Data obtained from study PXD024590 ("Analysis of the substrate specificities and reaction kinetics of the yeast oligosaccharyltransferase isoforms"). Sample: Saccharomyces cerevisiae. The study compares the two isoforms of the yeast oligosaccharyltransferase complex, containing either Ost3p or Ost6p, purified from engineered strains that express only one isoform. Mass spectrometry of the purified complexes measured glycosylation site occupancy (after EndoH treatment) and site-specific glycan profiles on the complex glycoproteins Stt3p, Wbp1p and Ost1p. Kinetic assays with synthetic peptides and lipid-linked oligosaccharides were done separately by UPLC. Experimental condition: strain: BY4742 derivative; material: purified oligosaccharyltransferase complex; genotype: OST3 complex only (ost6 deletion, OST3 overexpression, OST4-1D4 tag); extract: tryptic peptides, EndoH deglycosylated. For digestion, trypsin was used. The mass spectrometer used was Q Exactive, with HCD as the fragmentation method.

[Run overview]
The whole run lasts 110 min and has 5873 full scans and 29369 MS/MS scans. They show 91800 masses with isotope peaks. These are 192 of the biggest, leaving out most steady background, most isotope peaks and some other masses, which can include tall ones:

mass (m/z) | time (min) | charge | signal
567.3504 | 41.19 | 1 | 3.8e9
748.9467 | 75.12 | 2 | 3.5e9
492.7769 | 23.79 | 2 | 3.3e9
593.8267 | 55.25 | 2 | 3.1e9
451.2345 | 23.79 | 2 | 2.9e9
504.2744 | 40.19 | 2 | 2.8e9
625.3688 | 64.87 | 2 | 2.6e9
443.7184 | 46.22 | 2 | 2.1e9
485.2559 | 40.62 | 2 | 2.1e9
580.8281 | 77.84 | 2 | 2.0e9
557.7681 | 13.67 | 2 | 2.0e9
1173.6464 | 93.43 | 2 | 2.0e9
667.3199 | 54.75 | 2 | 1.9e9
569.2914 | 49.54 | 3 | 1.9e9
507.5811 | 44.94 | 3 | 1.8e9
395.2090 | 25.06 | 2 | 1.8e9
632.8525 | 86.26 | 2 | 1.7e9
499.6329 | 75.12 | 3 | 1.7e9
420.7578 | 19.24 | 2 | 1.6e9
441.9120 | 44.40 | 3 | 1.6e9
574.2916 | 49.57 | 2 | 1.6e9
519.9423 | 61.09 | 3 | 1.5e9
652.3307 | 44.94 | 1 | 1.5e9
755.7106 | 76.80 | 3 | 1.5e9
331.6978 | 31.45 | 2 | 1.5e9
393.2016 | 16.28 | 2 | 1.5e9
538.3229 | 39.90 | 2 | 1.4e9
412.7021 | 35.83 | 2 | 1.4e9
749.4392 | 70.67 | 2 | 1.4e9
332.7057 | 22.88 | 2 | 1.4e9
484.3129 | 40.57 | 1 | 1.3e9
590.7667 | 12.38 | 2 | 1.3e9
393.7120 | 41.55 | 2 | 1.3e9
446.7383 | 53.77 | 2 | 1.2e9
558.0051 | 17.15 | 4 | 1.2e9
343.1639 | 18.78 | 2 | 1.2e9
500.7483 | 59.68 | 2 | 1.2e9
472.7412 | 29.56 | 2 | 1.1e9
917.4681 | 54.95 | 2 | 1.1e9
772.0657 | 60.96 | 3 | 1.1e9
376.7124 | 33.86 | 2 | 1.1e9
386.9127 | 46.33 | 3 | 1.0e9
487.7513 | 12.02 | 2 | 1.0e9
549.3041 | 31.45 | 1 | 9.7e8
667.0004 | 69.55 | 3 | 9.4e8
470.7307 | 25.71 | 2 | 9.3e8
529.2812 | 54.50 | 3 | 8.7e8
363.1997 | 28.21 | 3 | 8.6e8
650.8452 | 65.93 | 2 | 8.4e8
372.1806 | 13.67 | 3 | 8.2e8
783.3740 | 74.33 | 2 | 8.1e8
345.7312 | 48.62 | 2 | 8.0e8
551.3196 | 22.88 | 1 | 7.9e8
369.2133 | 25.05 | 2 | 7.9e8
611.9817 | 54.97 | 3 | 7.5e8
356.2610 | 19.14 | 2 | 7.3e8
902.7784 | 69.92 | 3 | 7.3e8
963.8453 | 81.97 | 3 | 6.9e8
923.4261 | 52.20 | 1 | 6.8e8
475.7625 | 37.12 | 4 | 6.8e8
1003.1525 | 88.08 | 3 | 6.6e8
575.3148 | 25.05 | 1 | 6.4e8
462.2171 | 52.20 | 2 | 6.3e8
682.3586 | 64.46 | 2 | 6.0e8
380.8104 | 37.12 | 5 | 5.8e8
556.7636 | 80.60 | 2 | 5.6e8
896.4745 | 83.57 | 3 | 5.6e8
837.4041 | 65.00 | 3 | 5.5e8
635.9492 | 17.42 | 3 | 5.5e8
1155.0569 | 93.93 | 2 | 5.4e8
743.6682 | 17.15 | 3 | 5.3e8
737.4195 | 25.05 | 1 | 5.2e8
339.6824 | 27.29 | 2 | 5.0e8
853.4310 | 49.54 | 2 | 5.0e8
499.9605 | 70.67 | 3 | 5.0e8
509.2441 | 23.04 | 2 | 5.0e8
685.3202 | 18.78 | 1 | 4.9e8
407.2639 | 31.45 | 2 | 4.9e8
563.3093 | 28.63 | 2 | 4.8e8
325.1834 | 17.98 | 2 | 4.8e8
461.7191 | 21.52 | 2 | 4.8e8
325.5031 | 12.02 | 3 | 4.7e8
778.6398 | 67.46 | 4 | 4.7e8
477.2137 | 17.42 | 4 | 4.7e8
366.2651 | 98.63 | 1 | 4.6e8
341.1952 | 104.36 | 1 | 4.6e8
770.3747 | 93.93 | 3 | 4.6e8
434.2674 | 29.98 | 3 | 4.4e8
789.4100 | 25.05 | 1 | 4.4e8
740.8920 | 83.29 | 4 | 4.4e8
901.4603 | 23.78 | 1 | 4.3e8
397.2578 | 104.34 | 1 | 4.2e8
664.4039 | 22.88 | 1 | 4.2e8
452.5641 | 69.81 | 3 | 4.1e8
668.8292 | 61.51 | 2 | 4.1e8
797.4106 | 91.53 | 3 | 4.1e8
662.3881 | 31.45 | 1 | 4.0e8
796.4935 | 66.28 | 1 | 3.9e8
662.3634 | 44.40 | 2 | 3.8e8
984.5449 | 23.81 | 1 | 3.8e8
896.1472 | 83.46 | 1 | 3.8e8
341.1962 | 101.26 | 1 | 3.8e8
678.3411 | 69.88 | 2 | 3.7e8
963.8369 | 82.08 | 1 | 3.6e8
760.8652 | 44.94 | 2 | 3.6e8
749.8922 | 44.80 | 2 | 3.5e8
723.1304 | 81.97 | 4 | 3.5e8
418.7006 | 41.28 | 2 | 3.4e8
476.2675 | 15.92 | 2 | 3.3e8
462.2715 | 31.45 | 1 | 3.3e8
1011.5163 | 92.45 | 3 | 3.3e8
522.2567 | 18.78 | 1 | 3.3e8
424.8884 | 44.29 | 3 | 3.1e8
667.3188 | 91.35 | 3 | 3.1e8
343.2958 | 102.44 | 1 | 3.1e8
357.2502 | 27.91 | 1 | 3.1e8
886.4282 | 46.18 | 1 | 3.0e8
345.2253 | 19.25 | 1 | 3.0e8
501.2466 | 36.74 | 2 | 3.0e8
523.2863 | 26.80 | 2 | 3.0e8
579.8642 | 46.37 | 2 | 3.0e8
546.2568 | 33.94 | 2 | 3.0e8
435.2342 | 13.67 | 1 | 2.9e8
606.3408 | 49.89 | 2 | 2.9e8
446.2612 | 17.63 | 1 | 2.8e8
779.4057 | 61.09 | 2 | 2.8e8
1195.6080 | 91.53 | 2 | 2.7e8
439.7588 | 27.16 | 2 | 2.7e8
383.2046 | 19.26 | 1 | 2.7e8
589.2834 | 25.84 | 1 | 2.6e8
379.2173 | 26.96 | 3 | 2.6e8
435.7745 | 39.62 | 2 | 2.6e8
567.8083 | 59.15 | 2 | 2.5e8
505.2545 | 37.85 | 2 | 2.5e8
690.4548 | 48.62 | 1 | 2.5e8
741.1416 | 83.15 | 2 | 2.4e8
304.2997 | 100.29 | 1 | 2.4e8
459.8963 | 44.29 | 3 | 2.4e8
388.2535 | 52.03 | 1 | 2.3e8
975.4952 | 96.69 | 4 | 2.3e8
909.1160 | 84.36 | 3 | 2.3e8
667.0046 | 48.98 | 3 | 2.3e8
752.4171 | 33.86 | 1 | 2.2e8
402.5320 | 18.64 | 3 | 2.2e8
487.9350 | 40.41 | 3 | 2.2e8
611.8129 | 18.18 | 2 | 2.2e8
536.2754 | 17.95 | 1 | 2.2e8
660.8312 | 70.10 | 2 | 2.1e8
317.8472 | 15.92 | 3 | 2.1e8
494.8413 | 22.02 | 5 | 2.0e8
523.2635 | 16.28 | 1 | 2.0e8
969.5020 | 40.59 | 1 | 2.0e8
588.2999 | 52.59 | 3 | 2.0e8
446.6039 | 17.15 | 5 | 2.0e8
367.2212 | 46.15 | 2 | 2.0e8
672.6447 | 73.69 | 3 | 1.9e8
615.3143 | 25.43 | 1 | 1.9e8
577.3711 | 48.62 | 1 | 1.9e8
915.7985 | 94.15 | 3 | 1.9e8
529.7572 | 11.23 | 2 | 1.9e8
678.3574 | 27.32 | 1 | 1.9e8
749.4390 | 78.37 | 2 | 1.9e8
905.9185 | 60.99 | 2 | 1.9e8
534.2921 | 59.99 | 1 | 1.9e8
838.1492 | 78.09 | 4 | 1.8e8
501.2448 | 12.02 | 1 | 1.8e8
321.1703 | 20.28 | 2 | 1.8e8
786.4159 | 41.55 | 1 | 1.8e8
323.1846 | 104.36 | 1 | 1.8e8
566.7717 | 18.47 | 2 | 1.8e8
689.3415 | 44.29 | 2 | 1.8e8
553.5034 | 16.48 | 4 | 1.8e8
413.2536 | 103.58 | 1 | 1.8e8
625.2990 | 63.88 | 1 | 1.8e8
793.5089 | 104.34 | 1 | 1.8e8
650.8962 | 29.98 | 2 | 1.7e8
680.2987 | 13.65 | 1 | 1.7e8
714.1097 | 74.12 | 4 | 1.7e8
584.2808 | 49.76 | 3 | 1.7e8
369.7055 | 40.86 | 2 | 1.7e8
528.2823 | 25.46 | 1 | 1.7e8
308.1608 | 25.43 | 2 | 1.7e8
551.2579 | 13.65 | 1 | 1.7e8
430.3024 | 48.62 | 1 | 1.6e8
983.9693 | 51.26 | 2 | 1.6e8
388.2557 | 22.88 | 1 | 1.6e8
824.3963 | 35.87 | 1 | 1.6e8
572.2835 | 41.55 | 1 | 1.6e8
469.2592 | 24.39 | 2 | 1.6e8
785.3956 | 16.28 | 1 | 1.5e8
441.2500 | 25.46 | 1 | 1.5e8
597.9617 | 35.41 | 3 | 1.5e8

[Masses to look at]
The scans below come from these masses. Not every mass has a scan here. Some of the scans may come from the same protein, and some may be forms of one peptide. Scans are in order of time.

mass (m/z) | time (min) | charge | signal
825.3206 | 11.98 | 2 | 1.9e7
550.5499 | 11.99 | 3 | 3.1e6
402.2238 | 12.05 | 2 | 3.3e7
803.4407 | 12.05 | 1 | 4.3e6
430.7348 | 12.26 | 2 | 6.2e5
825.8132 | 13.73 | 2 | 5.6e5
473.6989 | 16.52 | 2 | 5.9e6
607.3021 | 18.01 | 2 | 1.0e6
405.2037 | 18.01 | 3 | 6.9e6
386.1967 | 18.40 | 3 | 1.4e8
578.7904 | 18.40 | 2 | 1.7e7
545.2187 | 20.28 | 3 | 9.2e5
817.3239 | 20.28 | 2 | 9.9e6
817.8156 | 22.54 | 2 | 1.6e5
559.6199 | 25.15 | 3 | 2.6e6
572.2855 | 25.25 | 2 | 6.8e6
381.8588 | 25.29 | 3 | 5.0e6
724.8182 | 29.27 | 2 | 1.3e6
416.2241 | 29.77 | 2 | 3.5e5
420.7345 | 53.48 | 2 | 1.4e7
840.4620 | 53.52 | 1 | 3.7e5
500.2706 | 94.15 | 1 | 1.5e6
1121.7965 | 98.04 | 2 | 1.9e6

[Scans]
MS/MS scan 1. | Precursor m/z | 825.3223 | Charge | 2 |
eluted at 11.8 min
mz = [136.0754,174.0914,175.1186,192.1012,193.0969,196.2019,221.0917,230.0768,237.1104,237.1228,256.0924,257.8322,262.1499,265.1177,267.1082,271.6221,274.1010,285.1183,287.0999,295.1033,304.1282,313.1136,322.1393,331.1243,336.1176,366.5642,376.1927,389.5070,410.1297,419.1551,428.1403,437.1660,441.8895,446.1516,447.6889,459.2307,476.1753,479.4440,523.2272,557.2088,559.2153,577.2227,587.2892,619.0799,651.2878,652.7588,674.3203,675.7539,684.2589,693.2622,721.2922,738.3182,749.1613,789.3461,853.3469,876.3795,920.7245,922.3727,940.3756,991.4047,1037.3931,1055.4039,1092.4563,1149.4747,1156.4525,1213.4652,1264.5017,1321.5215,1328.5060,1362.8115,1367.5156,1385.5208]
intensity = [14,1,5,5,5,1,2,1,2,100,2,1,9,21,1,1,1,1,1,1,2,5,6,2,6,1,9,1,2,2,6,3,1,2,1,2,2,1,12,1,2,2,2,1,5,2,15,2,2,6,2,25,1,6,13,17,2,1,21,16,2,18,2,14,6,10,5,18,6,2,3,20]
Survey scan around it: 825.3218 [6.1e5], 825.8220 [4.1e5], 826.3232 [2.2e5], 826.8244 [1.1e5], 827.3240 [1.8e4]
Ion assignments:
y1 +R 175.1186
y2 +S 262.1499
y3 +N 376.1927
y4 +M[Oxidation] 523.2272
y5 +Q 651.2878
y6 +S 738.3182
y7 +D 853.3469
y8 +S 940.3756
y9 +D 1055.4039
y10 +T 1156.4525
y11 +G 1213.4652
y12 +D 1328.5060
y13 +G 1385.5208
y13^2 693.2622
b2 +TY 265.1177
b3 +G 322.1393
b4 +D 437.1660
y4-64 459.2307
y5-64 587.2892
y6-64 674.3203
y6-17 721.2922
y7-64 789.3461
y8-64 876.3795
y8-18 922.3727
y9-64 991.4047
y9-18 1037.3931
y10-64 1092.4563
y11-64 1149.4747
y12-64 1264.5017
y13-64 1321.5215
y13-18 1367.5156
y13-18^2 684.2589
b3-18 304.1282
b4-18 419.1551
b5-18 476.1753
b6-18 577.2227
a2 237.1228
int YG-28 193.0969
int YG 221.0917
int GDG 230.0768
int DGT-18 256.0924
int DGT 274.1010
int DSQ-18 313.1136
int DSQ 331.1243
int YGD 336.1176
imm(Y) 136.0754
Likeliest peptide: TYGDGTDSDSQM[Oxidation]NSR
Est. probability: 99%

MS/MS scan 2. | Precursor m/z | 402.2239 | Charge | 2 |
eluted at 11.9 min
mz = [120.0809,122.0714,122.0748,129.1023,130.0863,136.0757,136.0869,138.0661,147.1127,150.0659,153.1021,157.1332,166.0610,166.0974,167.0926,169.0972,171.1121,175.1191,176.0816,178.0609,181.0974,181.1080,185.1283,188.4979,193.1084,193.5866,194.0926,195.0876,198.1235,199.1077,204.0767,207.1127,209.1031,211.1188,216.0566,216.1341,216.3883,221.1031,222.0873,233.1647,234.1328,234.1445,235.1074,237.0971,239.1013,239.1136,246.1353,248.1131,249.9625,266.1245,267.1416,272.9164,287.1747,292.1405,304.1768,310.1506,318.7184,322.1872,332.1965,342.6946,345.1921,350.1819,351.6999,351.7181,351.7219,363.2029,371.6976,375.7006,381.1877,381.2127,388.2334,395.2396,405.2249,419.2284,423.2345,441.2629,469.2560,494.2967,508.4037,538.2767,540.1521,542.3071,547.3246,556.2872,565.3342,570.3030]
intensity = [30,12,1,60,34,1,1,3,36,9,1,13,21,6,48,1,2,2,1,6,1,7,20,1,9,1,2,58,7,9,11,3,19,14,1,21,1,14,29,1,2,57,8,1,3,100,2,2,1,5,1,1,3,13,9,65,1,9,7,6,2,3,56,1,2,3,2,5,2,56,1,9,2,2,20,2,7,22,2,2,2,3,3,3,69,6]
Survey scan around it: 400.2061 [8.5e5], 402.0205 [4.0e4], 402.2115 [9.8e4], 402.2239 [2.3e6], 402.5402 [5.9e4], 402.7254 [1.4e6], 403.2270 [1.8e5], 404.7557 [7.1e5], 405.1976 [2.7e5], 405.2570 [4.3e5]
Ion assignments:
y1 +K 147.1127
y2 +S 234.1445
y3 +F 381.2127
y4 +I 494.2967
y5 +A 565.3342
y6^2 +H 351.6999
b2 +TH 239.1136
b3 +A 310.1506
b4 +I 423.2345
b5 +F 570.3030
y1-18 129.1023
y1-17 130.0863
y2-18 216.1341
y3-18 363.2029
y5-18 547.3246
y6-18^2 342.6946
b2-18 221.1031
b3-18 292.1405
b4-18 405.2249
a2 211.1188
a4 395.2396
a5 542.3071
int AI-28 157.1332
int HA-28 181.1080
int AI 185.1283
int FS-28 207.1127
int HA 209.1031
int FS 235.1074
int HAI 322.1872
int AIF 332.1965
int AIFS 419.2284
int HAIF 469.2560
imm(F) 120.0809
Likeliest peptide: THAIFSK
Est. probability: 99%

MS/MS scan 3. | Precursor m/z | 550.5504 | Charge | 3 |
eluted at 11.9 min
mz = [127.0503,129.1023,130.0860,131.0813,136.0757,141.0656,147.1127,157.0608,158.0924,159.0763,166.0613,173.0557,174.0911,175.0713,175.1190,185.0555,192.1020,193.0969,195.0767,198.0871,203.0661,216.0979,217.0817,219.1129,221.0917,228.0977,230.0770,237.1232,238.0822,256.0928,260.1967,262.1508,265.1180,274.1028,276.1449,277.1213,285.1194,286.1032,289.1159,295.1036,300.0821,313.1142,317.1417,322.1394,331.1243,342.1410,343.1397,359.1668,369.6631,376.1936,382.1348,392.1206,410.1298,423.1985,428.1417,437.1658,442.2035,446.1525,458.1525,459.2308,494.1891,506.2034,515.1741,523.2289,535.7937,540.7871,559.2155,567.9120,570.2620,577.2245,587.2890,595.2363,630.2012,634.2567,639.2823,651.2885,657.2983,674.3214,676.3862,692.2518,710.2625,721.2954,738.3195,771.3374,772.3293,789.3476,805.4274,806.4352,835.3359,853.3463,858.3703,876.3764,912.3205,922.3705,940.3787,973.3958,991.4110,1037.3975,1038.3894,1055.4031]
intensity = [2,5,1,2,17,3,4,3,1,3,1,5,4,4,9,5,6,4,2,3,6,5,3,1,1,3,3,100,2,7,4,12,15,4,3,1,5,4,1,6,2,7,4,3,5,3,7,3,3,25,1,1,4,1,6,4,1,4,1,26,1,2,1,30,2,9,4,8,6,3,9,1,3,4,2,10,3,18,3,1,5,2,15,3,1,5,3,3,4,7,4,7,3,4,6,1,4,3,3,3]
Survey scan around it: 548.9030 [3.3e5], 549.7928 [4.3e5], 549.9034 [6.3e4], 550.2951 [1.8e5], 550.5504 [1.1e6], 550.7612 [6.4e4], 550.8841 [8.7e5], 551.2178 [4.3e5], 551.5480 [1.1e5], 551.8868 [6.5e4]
Same neutral mass as scan 1, in a different charge state and at about the same time. Shared peaks include that scan's y2, y3, y4, y5, y6, y7, y8 and y9.
Ion assignments:
y1 +R 175.1190
y2 +S 262.1508
y3 +N 376.1936
y4 +M[Oxidation] 523.2289
y5 +Q 651.2885
y6 +S 738.3195
y6^2 369.6631
y7 +D 853.3463
y8 +S 940.3787
y9 +D 1055.4031
b2 +TY 265.1180
b3 +G 322.1394
b4 +D 437.1658
b5 +G 494.1891
b6 +T 595.2363
b7 +D 710.2625
b9 +SD 912.3205
y1-17 158.0924
y3-17 359.1668
y4-64 459.2308
y4-17 506.2034
y5-64 587.2890
y5-17 634.2567
y5-18^2 317.1417
y6-64 674.3214
y6-17 721.2954
y7-64 789.3476
y7-18 835.3359
y8-64 876.3764
y8-18 922.3705
y9-64 991.4110
y9-18 1037.3975
b6-18 577.2245
b7-18 692.2518
a2 237.1232
int GT-28 131.0813
int GT-18 141.0656
int GT 159.0763
int GD 173.0557
int DS-28 175.0713
int DS-18 185.0555
int YG-28 193.0969
int SQ-18 198.0871
int DS 203.0661
int SQ 216.0979
int TD 217.0817
int YG 221.0917
int GDG 230.0770
int DGT-18 256.0928
int DGT 274.1028
int DSQ-18 313.1142
int DSQ 331.1243
imm(Y) 136.0757
Likeliest peptide: TYGDGTDSDSQM[Oxidation]NSR
Est. probability: 99%

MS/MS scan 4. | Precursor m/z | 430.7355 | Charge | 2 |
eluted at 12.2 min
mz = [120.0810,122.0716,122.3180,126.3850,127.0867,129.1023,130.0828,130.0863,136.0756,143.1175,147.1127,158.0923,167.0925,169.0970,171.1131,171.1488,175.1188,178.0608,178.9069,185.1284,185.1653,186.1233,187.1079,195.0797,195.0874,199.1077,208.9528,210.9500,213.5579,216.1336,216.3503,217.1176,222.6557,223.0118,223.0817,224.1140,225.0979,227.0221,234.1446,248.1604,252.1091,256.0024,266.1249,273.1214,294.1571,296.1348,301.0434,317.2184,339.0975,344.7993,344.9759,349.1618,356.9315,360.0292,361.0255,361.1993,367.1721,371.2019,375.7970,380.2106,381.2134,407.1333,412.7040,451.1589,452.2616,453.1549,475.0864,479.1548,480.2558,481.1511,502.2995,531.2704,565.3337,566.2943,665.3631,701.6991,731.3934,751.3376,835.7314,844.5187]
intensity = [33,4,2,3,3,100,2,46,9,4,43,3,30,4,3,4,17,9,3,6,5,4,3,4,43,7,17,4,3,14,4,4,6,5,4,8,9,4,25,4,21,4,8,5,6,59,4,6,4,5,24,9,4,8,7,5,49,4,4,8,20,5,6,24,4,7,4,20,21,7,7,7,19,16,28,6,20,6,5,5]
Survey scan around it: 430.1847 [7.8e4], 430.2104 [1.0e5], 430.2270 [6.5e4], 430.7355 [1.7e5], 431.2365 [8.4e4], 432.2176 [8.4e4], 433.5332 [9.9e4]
Relative to scan 2, this peptide measures about 57.02 Da heavier. The peaks in common include scan 2's y1, y2, y3 and y5. Moved by the same mass, divided by the ion's charge: scan 2's b2 to 296.1348, b3 to 367.1721, b4 to 480.2558, y6^2 to 380.2106.
Ion assignments:
y1 +K 147.1127
y2 +S 234.1446
y3 +F 381.2134
y5 +AI 565.3337
y6^2 +H[Carbamidomethyl] 380.2106
b2 +TH[Carbamidomethyl] 296.1348
b3 +A 367.1721
b4 +I 480.2558
y1-18 129.1023
y1-17 130.0863
y2-18 216.1336
y2-17 217.1176
y6-18^2 371.2019
b3-18 349.1618
a4 452.2616
imm(F) 120.0810
Likeliest peptide: TH[Carbamidomethyl]AIFSK
Est. probability: 55%

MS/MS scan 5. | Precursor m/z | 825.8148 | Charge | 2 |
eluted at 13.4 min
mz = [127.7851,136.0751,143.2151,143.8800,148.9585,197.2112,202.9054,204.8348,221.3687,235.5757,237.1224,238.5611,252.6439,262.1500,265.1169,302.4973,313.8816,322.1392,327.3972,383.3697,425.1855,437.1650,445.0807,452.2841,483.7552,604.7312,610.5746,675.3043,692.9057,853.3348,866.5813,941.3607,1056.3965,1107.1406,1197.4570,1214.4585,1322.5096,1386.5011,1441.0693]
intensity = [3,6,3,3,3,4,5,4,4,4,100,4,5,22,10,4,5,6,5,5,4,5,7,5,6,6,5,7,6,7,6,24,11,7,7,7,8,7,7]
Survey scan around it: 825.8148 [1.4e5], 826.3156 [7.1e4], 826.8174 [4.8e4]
Compared with scan 1, the neutral mass is about 0.98 Da heavier. Recurring here: that scan's b2, b3, b4 and y2. Shifted by that mass: scan 1's y8 to 941.3607, y9 to 1056.3965, y11 to 1214.4585, y13 to 1386.5011.
Ion assignments:
y2 +SR 262.1500
y8 941.3607
y9 +D 1056.3965
y11 +GT 1214.4585
y13 +GD 1386.5011
b2 +TY 265.1169
b3 +G 322.1392
b4 +D 437.1650
y6-64 675.3043
y13-64 1322.5096
a2 237.1224
imm(Y) 136.0751
Likeliest peptide: TYGDGTDSDSQM[Oxidation]N[Deamidated]SR
Est. probability: 75%

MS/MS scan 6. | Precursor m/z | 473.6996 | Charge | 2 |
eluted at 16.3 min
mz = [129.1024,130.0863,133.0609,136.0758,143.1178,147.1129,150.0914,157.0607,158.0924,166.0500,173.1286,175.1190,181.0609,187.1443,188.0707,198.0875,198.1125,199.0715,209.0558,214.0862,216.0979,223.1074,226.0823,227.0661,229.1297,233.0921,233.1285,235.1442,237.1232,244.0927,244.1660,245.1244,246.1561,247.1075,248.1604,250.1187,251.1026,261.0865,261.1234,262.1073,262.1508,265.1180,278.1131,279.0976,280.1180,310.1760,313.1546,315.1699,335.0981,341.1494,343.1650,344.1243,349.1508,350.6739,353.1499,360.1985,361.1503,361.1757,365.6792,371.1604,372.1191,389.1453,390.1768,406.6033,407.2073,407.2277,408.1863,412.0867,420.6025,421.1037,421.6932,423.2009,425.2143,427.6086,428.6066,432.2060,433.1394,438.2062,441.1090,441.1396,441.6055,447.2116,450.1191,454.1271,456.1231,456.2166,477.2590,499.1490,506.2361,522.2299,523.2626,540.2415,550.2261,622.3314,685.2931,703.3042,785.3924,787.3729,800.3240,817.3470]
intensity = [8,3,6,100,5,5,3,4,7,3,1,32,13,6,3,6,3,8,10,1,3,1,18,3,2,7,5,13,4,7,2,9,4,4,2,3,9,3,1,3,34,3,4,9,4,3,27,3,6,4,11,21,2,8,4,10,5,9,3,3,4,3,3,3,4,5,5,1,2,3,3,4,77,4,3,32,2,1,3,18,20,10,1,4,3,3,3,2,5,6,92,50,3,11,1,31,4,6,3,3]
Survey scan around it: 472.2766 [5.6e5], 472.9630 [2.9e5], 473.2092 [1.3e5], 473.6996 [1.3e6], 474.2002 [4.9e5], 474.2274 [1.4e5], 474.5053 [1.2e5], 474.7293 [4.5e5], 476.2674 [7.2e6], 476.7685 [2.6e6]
Ion assignments:
y1 +R 175.1190
y2 +S 262.1508
y3 +Y 425.2143
y4 +D 540.2415
y5 +Y 703.3042
y6 +N 817.3470
b2 +EN 244.0927
y1-17 158.0924
y2-17 245.1244
y3-18 407.2073
y3-17 408.1863
y4-18 522.2299
y5-18 685.2931
y6-17 800.3240
b2-18 226.0823
b2-17 227.0661
b3-18 389.1453
a2 216.0979
int YS-28 223.1074
int YS-18 233.0921
int NY-28 250.1187
int YS 251.1026
int NY 278.1131
int YD 279.0976
imm(Y) 136.0758
Likeliest peptide: ENYDYSR
Est. probability: 99%

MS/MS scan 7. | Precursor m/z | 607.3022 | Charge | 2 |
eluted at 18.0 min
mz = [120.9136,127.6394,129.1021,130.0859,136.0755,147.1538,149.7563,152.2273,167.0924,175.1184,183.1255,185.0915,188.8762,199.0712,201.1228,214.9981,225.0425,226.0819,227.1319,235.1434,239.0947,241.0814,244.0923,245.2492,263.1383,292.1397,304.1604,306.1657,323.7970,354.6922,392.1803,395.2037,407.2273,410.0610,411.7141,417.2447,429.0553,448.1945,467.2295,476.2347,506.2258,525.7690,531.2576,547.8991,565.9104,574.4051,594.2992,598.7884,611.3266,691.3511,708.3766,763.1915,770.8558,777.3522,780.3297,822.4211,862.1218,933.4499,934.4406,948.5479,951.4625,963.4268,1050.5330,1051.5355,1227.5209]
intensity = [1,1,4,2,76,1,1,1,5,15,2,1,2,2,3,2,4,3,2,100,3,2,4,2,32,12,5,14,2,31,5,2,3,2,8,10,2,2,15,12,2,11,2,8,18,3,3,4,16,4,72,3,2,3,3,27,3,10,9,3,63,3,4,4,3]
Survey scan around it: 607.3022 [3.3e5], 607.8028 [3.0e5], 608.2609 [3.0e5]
Ion assignments:
y1 +R 175.1184
y2 +E 304.1604
y3 +I 417.2447
y4 +H[Carbamidomethyl] 611.3266
y4^2 306.1657
y5 +P 708.3766
y5^2 354.6922
y6 +N 822.4211
y6^2 411.7141
y7 +E 951.4625
y7^2 476.2347
y8 +V 1050.5330
y8^2 525.7690
b2 +YV 263.1383
b3 +E 392.1803
b4 +N 506.2258
y4-17 594.2992
y5-17 691.3511
y7-18 933.4499
y7-17 934.4406
y7-18^2 467.2295
b6-17 780.3297
a2 235.1434
prec-17^2 598.7884
int EN-18 226.0819
int EN 244.0923
int PH[Carbamidomethyl] 292.1397
imm(Y) 136.0755
y8+i 1051.5355
Likeliest peptide: YVENPH[Carbamidomethyl]IER
Est. probability: 90%

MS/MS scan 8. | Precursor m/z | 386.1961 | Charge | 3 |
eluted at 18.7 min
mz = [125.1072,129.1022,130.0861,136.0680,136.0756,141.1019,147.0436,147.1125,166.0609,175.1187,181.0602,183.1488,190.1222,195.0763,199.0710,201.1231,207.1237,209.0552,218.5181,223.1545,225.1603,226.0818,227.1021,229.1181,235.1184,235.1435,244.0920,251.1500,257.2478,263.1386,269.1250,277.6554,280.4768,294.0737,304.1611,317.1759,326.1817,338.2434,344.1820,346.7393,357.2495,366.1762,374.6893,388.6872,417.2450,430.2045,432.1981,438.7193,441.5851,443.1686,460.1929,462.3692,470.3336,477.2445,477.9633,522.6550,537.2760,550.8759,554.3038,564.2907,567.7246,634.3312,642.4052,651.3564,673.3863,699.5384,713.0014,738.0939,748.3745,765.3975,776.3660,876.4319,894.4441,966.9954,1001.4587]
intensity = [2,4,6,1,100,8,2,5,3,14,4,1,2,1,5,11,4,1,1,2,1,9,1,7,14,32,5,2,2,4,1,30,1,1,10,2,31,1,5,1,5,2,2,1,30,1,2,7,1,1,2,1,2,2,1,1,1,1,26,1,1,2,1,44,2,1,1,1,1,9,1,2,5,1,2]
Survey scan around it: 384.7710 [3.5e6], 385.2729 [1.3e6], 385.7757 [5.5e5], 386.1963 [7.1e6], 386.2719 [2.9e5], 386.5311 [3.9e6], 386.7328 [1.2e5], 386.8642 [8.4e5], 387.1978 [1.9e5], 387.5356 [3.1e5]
Relative to scan 7, the neutral mass is about 57.02 Da lighter. Recurring here: scan 7's b2, y1, y2 and y3. Moved by the same mass, divided by the ion's charge: that scan's y4 to 554.3038, y4^2 to 277.6554, y5 to 651.3564, y5^2 to 326.1817, y6 to 765.3975.
Ion assignments:
y1 +R 175.1187
y2 +E 304.1611
y3 +I 417.2450
y4 +H 554.3038
y4^2 277.6554
y5 +P 651.3564
y5^2 326.1817
y6 +N 765.3975
y7 +E 894.4441
b2 +YV 263.1386
y4-17 537.2760
y5-17 634.3312
y5-18^2 317.1759
y6-17 748.3745
y6-17^2 374.6893
y7-18 876.4319
y7-18^2 438.7193
a2 235.1435
int VE-28 201.1231
int PH-28 207.1237
int HI-28 223.1545
int EN-18 226.0818
int VE 229.1181
int PH 235.1184
int EN 244.0920
int HI 251.1500
int PHIE 477.2445
imm(Y) 136.0756
Likeliest peptide: YVENPHIER
Est. probability: 99%

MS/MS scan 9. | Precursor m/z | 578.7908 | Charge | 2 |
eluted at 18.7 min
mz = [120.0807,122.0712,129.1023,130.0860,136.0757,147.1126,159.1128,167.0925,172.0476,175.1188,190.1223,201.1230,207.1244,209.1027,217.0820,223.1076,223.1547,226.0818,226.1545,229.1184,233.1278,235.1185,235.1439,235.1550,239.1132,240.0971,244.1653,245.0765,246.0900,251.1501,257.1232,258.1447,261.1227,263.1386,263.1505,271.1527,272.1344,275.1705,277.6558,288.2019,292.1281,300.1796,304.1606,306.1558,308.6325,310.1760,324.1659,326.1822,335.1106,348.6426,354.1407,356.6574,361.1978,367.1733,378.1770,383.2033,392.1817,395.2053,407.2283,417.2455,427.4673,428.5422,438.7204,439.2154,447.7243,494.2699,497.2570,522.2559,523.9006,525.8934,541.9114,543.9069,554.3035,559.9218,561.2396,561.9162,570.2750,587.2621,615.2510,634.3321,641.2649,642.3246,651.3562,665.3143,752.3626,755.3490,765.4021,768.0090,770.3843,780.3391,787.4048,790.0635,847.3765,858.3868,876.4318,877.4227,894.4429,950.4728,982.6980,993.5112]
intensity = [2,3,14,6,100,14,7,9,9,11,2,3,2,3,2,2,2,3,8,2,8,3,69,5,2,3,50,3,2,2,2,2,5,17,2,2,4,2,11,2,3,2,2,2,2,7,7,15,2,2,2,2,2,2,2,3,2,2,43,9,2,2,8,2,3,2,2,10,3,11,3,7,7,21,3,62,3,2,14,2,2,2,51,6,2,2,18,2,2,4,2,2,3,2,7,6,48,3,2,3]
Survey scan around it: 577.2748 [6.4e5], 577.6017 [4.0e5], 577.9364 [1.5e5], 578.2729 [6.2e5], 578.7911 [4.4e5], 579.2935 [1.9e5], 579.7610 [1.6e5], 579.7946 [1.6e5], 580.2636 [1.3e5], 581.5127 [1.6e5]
Same neutral mass as scan 8, at another charge and at about the same time. Recurring here: scan 8's y2, y3, y4, y4^2, y5, y5^2, y6 and y7.
Ion assignments:
y1 +R 175.1188
y2 +E 304.1606
y3 +I 417.2455
y4 +H 554.3035
y4^2 277.6558
y5 +P 651.3562
y5^2 326.1822
y6 +N 765.4021
y6^2 383.2033
y7 +E 894.4429
y7^2 447.7243
y8 +V 993.5112
y8^2 497.2570
b2 +YV 263.1386
b3 +E 392.1817
y5-17 634.3321
y7-18 876.4318
y7-17 877.4227
y7-18^2 438.7204
y7-17^2 439.2154
a2 235.1439
prec-17^2 570.2750
int VE-28 201.1230
int PH-28 207.1244
int HI-28 223.1547
int VE 229.1184
int PH 235.1185
int HI 251.1501
imm(Y) 136.0757
Likeliest peptide: YVENPHIER
Est. probability: 99%

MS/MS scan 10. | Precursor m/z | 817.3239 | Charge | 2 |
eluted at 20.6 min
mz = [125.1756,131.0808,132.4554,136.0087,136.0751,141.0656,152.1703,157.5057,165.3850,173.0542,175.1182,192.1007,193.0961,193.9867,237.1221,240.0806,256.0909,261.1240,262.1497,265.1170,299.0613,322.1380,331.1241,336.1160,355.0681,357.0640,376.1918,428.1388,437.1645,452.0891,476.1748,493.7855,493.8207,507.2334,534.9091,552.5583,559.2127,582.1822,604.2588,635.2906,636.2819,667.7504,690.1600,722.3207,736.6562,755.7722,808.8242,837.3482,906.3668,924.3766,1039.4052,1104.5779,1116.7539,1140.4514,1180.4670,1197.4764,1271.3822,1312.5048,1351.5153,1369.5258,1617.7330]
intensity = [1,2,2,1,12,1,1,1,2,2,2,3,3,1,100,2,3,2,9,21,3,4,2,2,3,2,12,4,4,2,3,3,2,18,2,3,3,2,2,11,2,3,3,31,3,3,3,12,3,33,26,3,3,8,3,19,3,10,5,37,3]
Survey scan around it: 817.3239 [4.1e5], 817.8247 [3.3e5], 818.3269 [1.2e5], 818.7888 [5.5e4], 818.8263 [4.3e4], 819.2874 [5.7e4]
Compared with scan 3, the neutral mass is about 16.00 Da lighter. The peaks in common include scan 3's b2, b3, b4, y1, y2 and y3. Moved by the same mass: scan 3's y4 to 507.2334, y5 to 635.2906, y6 to 722.3207, y7 to 837.3482, y8 to 924.3766.
Ion assignments:
y1 +R 175.1182
y2 +S 262.1497
y3 +N 376.1918
y4 +M 507.2334
y5 +Q 635.2906
y6 +S 722.3207
y7 +D 837.3482
y8 +S 924.3766
y9 +D 1039.4052
y10 +T 1140.4514
y11 +G 1197.4764
y12 +D 1312.5048
y13 +G 1369.5258
b2 +TY 265.1170
b3 +G 322.1380
b4 +D 437.1645
y8-18 906.3668
y13-18 1351.5153
b5-18 476.1748
a2 237.1221
int GD 173.0542
int DSQ 331.1241
int YGD 336.1160
imm(Y) 136.0751
Likeliest peptide: TYGDGTDSDSQMNSR
Est. probability: 99%

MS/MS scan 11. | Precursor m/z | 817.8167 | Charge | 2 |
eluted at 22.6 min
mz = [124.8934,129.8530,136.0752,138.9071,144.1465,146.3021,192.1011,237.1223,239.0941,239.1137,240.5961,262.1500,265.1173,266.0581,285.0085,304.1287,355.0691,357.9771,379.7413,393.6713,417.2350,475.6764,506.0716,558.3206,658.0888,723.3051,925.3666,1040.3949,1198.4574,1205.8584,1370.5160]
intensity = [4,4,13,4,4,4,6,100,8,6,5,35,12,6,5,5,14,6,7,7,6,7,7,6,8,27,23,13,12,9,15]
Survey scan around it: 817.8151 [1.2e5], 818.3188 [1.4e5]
Relative to scan 10, this peptide measures about 0.99 Da heavier. Shared peaks include that scan's b2 and y2. Shifted by that mass: scan 10's y6 to 723.3051, y8 to 925.3666, y9 to 1040.3949, y11 to 1198.4574, y13 to 1370.5160.
Ion assignments:
y2 +SR 262.1500
y6 723.3051
y8 +SD 925.3666
y9 +D 1040.3949
y11 +GT 1198.4574
y13 +GD 1370.5160
b2 +TY 265.1173
b3-18 304.1287
a2 237.1223
imm(Y) 136.0752
Likeliest peptide: TYGDGTDSDSQMN[Deamidated]SR
Est. probability: 90%

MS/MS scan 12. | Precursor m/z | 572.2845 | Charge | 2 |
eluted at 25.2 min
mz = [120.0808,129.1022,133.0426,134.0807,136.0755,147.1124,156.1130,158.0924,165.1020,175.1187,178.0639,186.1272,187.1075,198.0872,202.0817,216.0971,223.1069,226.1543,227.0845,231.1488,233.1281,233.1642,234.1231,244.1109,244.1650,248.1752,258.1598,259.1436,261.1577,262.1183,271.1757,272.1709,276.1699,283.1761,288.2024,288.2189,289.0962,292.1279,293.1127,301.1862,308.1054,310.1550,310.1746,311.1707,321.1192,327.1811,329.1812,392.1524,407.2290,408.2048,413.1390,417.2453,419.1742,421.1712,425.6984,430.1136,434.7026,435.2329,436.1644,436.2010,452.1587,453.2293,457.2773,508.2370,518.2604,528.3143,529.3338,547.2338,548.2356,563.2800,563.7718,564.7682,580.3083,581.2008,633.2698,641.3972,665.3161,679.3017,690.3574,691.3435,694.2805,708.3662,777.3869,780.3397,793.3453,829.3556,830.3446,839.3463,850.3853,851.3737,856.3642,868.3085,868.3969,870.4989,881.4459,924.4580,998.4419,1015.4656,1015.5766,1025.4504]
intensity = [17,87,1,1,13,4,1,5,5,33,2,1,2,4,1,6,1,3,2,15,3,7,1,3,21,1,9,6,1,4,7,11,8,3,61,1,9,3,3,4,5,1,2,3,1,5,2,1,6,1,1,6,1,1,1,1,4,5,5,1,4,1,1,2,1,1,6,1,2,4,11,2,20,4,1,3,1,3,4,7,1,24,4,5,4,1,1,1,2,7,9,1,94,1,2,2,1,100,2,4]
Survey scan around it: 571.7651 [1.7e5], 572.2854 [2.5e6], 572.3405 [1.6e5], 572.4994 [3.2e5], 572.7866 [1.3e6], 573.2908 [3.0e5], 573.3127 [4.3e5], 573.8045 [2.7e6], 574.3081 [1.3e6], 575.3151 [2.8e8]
Ion assignments:
y1 +R 175.1187
y2 +I 288.2024
y3 +E 417.2453
y4 +Y 580.3083
y5 +Q 708.3662
y6 +C[Carbamidomethyl] 868.3969
y6^2 434.7026
y7 +F 1015.4656
y7^2 508.2370
b2 +KF 276.1699
b3 +C[Carbamidomethyl] 436.2010
b6 +QYE 856.3642
y1-17 158.0924
y2-17 271.1757
y5-18 690.3574
y5-17 691.3435
y6-18 850.3853
y6-17 851.3737
y6-18^2 425.6984
y7-17 998.4419
b2-18 258.1598
b2-17 259.1436
b3-17 419.1742
b4-17 547.2338
b6-17 839.3463
a2 248.1752
a3 408.2048
prec-18^2 563.2800
prec-17^2 563.7718
int C[Carbamidomethyl]Q 289.0962
int QY 292.1279
int YE 293.1127
int FC[Carbamidomethyl] 308.1054
int QYE 421.1712
int FC[Carbamidomethyl]Q 436.1644
int C[Carbamidomethyl]QY 452.1587
int C[Carbamidomethyl]QYE 581.2008
imm(F) 120.0808
imm(C(cam)) 133.0426
imm(Y) 136.0755
Likeliest peptide: KFC[Carbamidomethyl]QYEIR
Est. probability: 99%

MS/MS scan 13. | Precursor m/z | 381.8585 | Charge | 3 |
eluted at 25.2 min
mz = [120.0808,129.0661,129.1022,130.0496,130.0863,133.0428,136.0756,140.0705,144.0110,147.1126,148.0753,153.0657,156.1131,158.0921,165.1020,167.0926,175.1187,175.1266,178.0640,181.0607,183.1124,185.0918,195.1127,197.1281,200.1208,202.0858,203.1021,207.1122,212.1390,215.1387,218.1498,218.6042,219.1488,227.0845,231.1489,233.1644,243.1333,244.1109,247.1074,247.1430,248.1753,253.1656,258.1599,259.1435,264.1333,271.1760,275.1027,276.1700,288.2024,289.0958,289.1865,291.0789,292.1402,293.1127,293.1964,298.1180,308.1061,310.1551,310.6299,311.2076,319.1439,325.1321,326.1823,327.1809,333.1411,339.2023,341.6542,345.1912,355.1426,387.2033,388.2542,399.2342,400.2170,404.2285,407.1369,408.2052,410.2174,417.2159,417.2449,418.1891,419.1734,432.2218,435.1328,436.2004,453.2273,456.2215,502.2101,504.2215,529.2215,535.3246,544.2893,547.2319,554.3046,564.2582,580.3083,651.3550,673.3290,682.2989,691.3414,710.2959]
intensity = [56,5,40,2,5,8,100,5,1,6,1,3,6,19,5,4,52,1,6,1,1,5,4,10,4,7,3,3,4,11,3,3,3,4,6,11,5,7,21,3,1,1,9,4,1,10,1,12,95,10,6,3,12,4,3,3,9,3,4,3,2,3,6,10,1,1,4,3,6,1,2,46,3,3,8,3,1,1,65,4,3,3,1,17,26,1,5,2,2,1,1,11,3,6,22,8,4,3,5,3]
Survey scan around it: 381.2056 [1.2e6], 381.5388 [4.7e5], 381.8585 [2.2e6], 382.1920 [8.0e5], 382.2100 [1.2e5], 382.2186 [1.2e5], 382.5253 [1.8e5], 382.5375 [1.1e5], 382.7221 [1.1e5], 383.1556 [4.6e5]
The same neutral mass as scan 12, at another charge and at about the same time. Shared peaks include scan 12's b2, b3, y1, y2, y3 and y4.
Ion assignments:
y1 +R 175.1187
y2 +I 288.2024
y3 +E 417.2449
y4 +Y 580.3083
b2 +KF 276.1700
b3 +C[Carbamidomethyl] 436.2004
b3^2 218.6042
b4 +Q 564.2582
y1-17 158.0921
y2-17 271.1760
y3-18 399.2342
y3-17 400.2170
y3-18^2 200.1208
y5-17 691.3414
b2-18 258.1599
b2-17 259.1435
b3-18 418.1891
b3-17 419.1734
b4-17 547.2319
b5-17 710.2959
a2 248.1753
a3 408.2052
int EI-28 215.1387
int EI 243.1333
int YE-18 275.1027
int C[Carbamidomethyl]Q 289.0958
int YE 293.1127
int FC[Carbamidomethyl] 308.1061
imm(F) 120.0808
imm(C(cam)) 133.0428
imm(Y) 136.0756
Likeliest peptide: KFC[Carbamidomethyl]QYEIR
Est. probability: 99%

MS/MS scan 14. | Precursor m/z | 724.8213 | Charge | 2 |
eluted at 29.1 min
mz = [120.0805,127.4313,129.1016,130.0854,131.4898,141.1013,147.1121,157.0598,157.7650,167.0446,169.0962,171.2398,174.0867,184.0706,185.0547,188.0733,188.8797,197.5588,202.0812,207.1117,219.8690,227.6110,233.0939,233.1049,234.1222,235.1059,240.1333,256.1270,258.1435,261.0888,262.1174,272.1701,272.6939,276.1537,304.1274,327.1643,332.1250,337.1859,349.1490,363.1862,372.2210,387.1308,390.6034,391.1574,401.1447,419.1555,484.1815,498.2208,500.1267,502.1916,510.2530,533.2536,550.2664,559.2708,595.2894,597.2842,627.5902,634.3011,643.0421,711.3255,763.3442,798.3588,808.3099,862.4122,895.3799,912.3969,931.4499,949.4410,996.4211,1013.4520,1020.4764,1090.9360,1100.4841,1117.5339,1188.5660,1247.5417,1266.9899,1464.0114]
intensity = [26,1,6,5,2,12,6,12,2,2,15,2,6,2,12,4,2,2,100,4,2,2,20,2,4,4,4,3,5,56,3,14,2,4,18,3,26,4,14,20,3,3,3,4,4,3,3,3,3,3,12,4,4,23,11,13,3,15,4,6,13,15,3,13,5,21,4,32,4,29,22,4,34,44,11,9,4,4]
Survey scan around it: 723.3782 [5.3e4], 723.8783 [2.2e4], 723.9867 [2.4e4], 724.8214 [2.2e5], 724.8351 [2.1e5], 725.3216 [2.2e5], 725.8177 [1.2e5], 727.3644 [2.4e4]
Ion assignments:
y1 +K 147.1121
y2 +E 276.1537
y3 +S 363.1862
y4 +F 510.2530
y5 +S 597.2842
y6 +N 711.3255
y7 +S 798.3588
y8 +N 912.3969
y9 +T 1013.4520
y10 +S 1100.4841
y11 +F 1247.5417
b2 +SN 202.0812
b3 +F 349.1490
y1-18 129.1016
y1-17 130.0854
y2-18 258.1435
y8-17 895.3799
y9-17 996.4211
y9-18^2 498.2208
b2-18 184.0706
b2-17 185.0547
b3-17 332.1250
b4-17 419.1555
a2 174.0867
int FS-28 207.1117
int NF-28 234.1222
int FS 235.1059
int NF 262.1174
imm(F) 120.0805
Likeliest peptide: SNFSTNSNSFSEK
Est. probability: 99%

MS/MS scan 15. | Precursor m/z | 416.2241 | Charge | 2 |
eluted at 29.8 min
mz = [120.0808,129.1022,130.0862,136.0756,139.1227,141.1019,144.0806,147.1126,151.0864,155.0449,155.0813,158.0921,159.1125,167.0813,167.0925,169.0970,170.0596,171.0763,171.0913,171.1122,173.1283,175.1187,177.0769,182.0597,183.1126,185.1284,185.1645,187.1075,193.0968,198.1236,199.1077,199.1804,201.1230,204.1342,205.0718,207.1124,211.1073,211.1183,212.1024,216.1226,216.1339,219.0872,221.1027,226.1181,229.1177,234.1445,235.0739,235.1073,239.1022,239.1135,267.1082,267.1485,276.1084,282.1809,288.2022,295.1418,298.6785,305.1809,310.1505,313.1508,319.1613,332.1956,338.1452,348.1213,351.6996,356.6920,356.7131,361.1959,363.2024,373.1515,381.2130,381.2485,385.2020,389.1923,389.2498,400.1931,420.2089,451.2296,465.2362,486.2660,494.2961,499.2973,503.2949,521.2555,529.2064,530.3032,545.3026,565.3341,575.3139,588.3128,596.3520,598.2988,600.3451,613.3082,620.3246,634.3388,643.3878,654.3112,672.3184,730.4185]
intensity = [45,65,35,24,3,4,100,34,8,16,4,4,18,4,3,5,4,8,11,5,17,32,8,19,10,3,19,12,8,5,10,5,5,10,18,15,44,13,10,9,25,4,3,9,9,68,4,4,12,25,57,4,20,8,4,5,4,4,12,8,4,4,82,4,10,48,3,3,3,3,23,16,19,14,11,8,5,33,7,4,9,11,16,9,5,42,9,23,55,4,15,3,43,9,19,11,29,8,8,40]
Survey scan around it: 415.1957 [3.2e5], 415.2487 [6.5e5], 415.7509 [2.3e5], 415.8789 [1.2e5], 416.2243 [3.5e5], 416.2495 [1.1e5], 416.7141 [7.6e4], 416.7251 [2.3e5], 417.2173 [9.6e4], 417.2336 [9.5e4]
Relative to scan 2, this peptide measures about 28.00 Da heavier. The peaks in common include that scan's y1, y2, y3, y4, y5 and y6^2. Moved by the same mass: that scan's b2 to 267.1082, b3 to 338.1452, b4 to 451.2296, b5 to 598.2988.
Ion assignments:
y1 +K 147.1126
y2 +S 234.1445
y3 +F 381.2130
y4 +I 494.2961
y5 +A 565.3341
y6^2 +H 351.6996
b2 +[Formyl]-TH 267.1082
b3 +A 338.1452
b4 +I 451.2296
b4^2 226.1181
b5 +F 598.2988
y1-18 129.1022
y1-17 130.0862
y2-18 216.1339
y3-18 363.2024
a2 239.1135
a3 310.1505
int AIF 332.1956
imm(F) 120.0808
Likeliest peptide: [Formyl]-THAIFSK
Est. probability: 80%
Lower-ranked matches: T[Formyl]HAIFSK, probability 10%

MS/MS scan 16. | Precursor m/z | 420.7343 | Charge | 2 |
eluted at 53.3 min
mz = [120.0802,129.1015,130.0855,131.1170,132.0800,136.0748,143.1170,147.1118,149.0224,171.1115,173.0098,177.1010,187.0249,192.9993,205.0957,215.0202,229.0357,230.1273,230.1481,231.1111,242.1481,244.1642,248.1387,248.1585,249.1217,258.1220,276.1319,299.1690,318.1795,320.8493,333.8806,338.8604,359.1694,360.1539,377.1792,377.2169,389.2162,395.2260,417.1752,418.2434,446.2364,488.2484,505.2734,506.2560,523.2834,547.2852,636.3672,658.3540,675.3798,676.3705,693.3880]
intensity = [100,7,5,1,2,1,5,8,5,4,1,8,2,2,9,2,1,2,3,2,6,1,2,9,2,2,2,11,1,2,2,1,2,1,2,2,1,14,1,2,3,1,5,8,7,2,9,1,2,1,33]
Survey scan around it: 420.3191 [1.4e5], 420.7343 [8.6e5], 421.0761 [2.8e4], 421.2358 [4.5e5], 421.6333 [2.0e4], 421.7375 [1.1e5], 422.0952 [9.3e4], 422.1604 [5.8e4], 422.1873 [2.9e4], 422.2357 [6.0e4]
Ion assignments:
y1 +K 147.1118
y2 +T 248.1585
y3 +F 395.2260
y4 +Q 523.2834
y5 +L 636.3672
y6 +G 693.3880
b2 +FG 205.0957
b3 +L 318.1795
b4 +Q 446.2364
y1-18 129.1015
y1-17 130.0855
y2-18 230.1481
y3-18 377.2169
y4-18 505.2734
y4-17 506.2560
y6-18 675.3798
a2 177.1010
a4 418.2434
int GL-28 143.1170
int GL 171.1115
int FT-18 231.1111
int LQ 242.1481
int QF-28 248.1387
int FT 249.1217
int QF 276.1319
int GLQ 299.1690
int QFT-18 359.1694
int QFT 377.1792
int LQF 389.2162
imm(F) 120.0802
Likeliest peptide: FGLQFTK
Est. probability: 99%

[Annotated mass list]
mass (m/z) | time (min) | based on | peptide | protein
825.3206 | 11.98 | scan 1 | TYGDGTDSDSQM[Oxidation]NSR | CHO2
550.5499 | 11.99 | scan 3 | TYGDGTDSDSQM[Oxidation]NSR | CHO2
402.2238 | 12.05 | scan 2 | THAIFSK | CHO2
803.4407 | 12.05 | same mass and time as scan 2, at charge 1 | THAIFSK | CHO2
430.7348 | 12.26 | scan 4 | TH[Carbamidomethyl]AIFSK (uncertain) | CHO2, if the peptide is right
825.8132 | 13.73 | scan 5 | TYGDGTDSDSQM[Oxidation]N[Deamidated]SR (uncertain) | CHO2, if the peptide is right
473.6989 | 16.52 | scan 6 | ENYDYSR | CHO2
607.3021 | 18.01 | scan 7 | YVENPH[Carbamidomethyl]IER | CHO2
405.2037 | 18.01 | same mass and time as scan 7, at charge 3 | YVENPH[Carbamidomethyl]IER | CHO2
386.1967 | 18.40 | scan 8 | YVENPHIER | CHO2
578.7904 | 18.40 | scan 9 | YVENPHIER | CHO2
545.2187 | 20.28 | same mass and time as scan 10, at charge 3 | TYGDGTDSDSQMNSR | CHO2
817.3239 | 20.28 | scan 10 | TYGDGTDSDSQMNSR | CHO2
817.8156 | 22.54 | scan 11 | TYGDGTDSDSQMN[Deamidated]SR | CHO2
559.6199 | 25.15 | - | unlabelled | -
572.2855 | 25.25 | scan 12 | KFC[Carbamidomethyl]QYEIR | CHO2
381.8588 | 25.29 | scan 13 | KFC[Carbamidomethyl]QYEIR | CHO2
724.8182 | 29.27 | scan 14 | SNFSTNSNSFSEK | CHO2
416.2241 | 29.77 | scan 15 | [Formyl]-THAIFSK (site uncertain) | CHO2
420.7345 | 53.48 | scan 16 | FGLQFTK | CHO2
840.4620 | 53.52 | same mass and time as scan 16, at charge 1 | FGLQFTK | CHO2
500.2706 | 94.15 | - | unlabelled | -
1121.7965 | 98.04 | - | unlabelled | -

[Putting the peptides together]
- Scans 1, 2, 3, 6, 7, 8, 9, 10, 11, 12, 13, 14, 15 and 16: 7 peptides of Phosphatidylethanolamine N-methyltransferase (CHO2, P05374). These scans cover residues 79-85, 122-128, 137-149, 156-163, 309-332 and 340-346 of its 869 residues. Scans 4 and 5 may belong here too.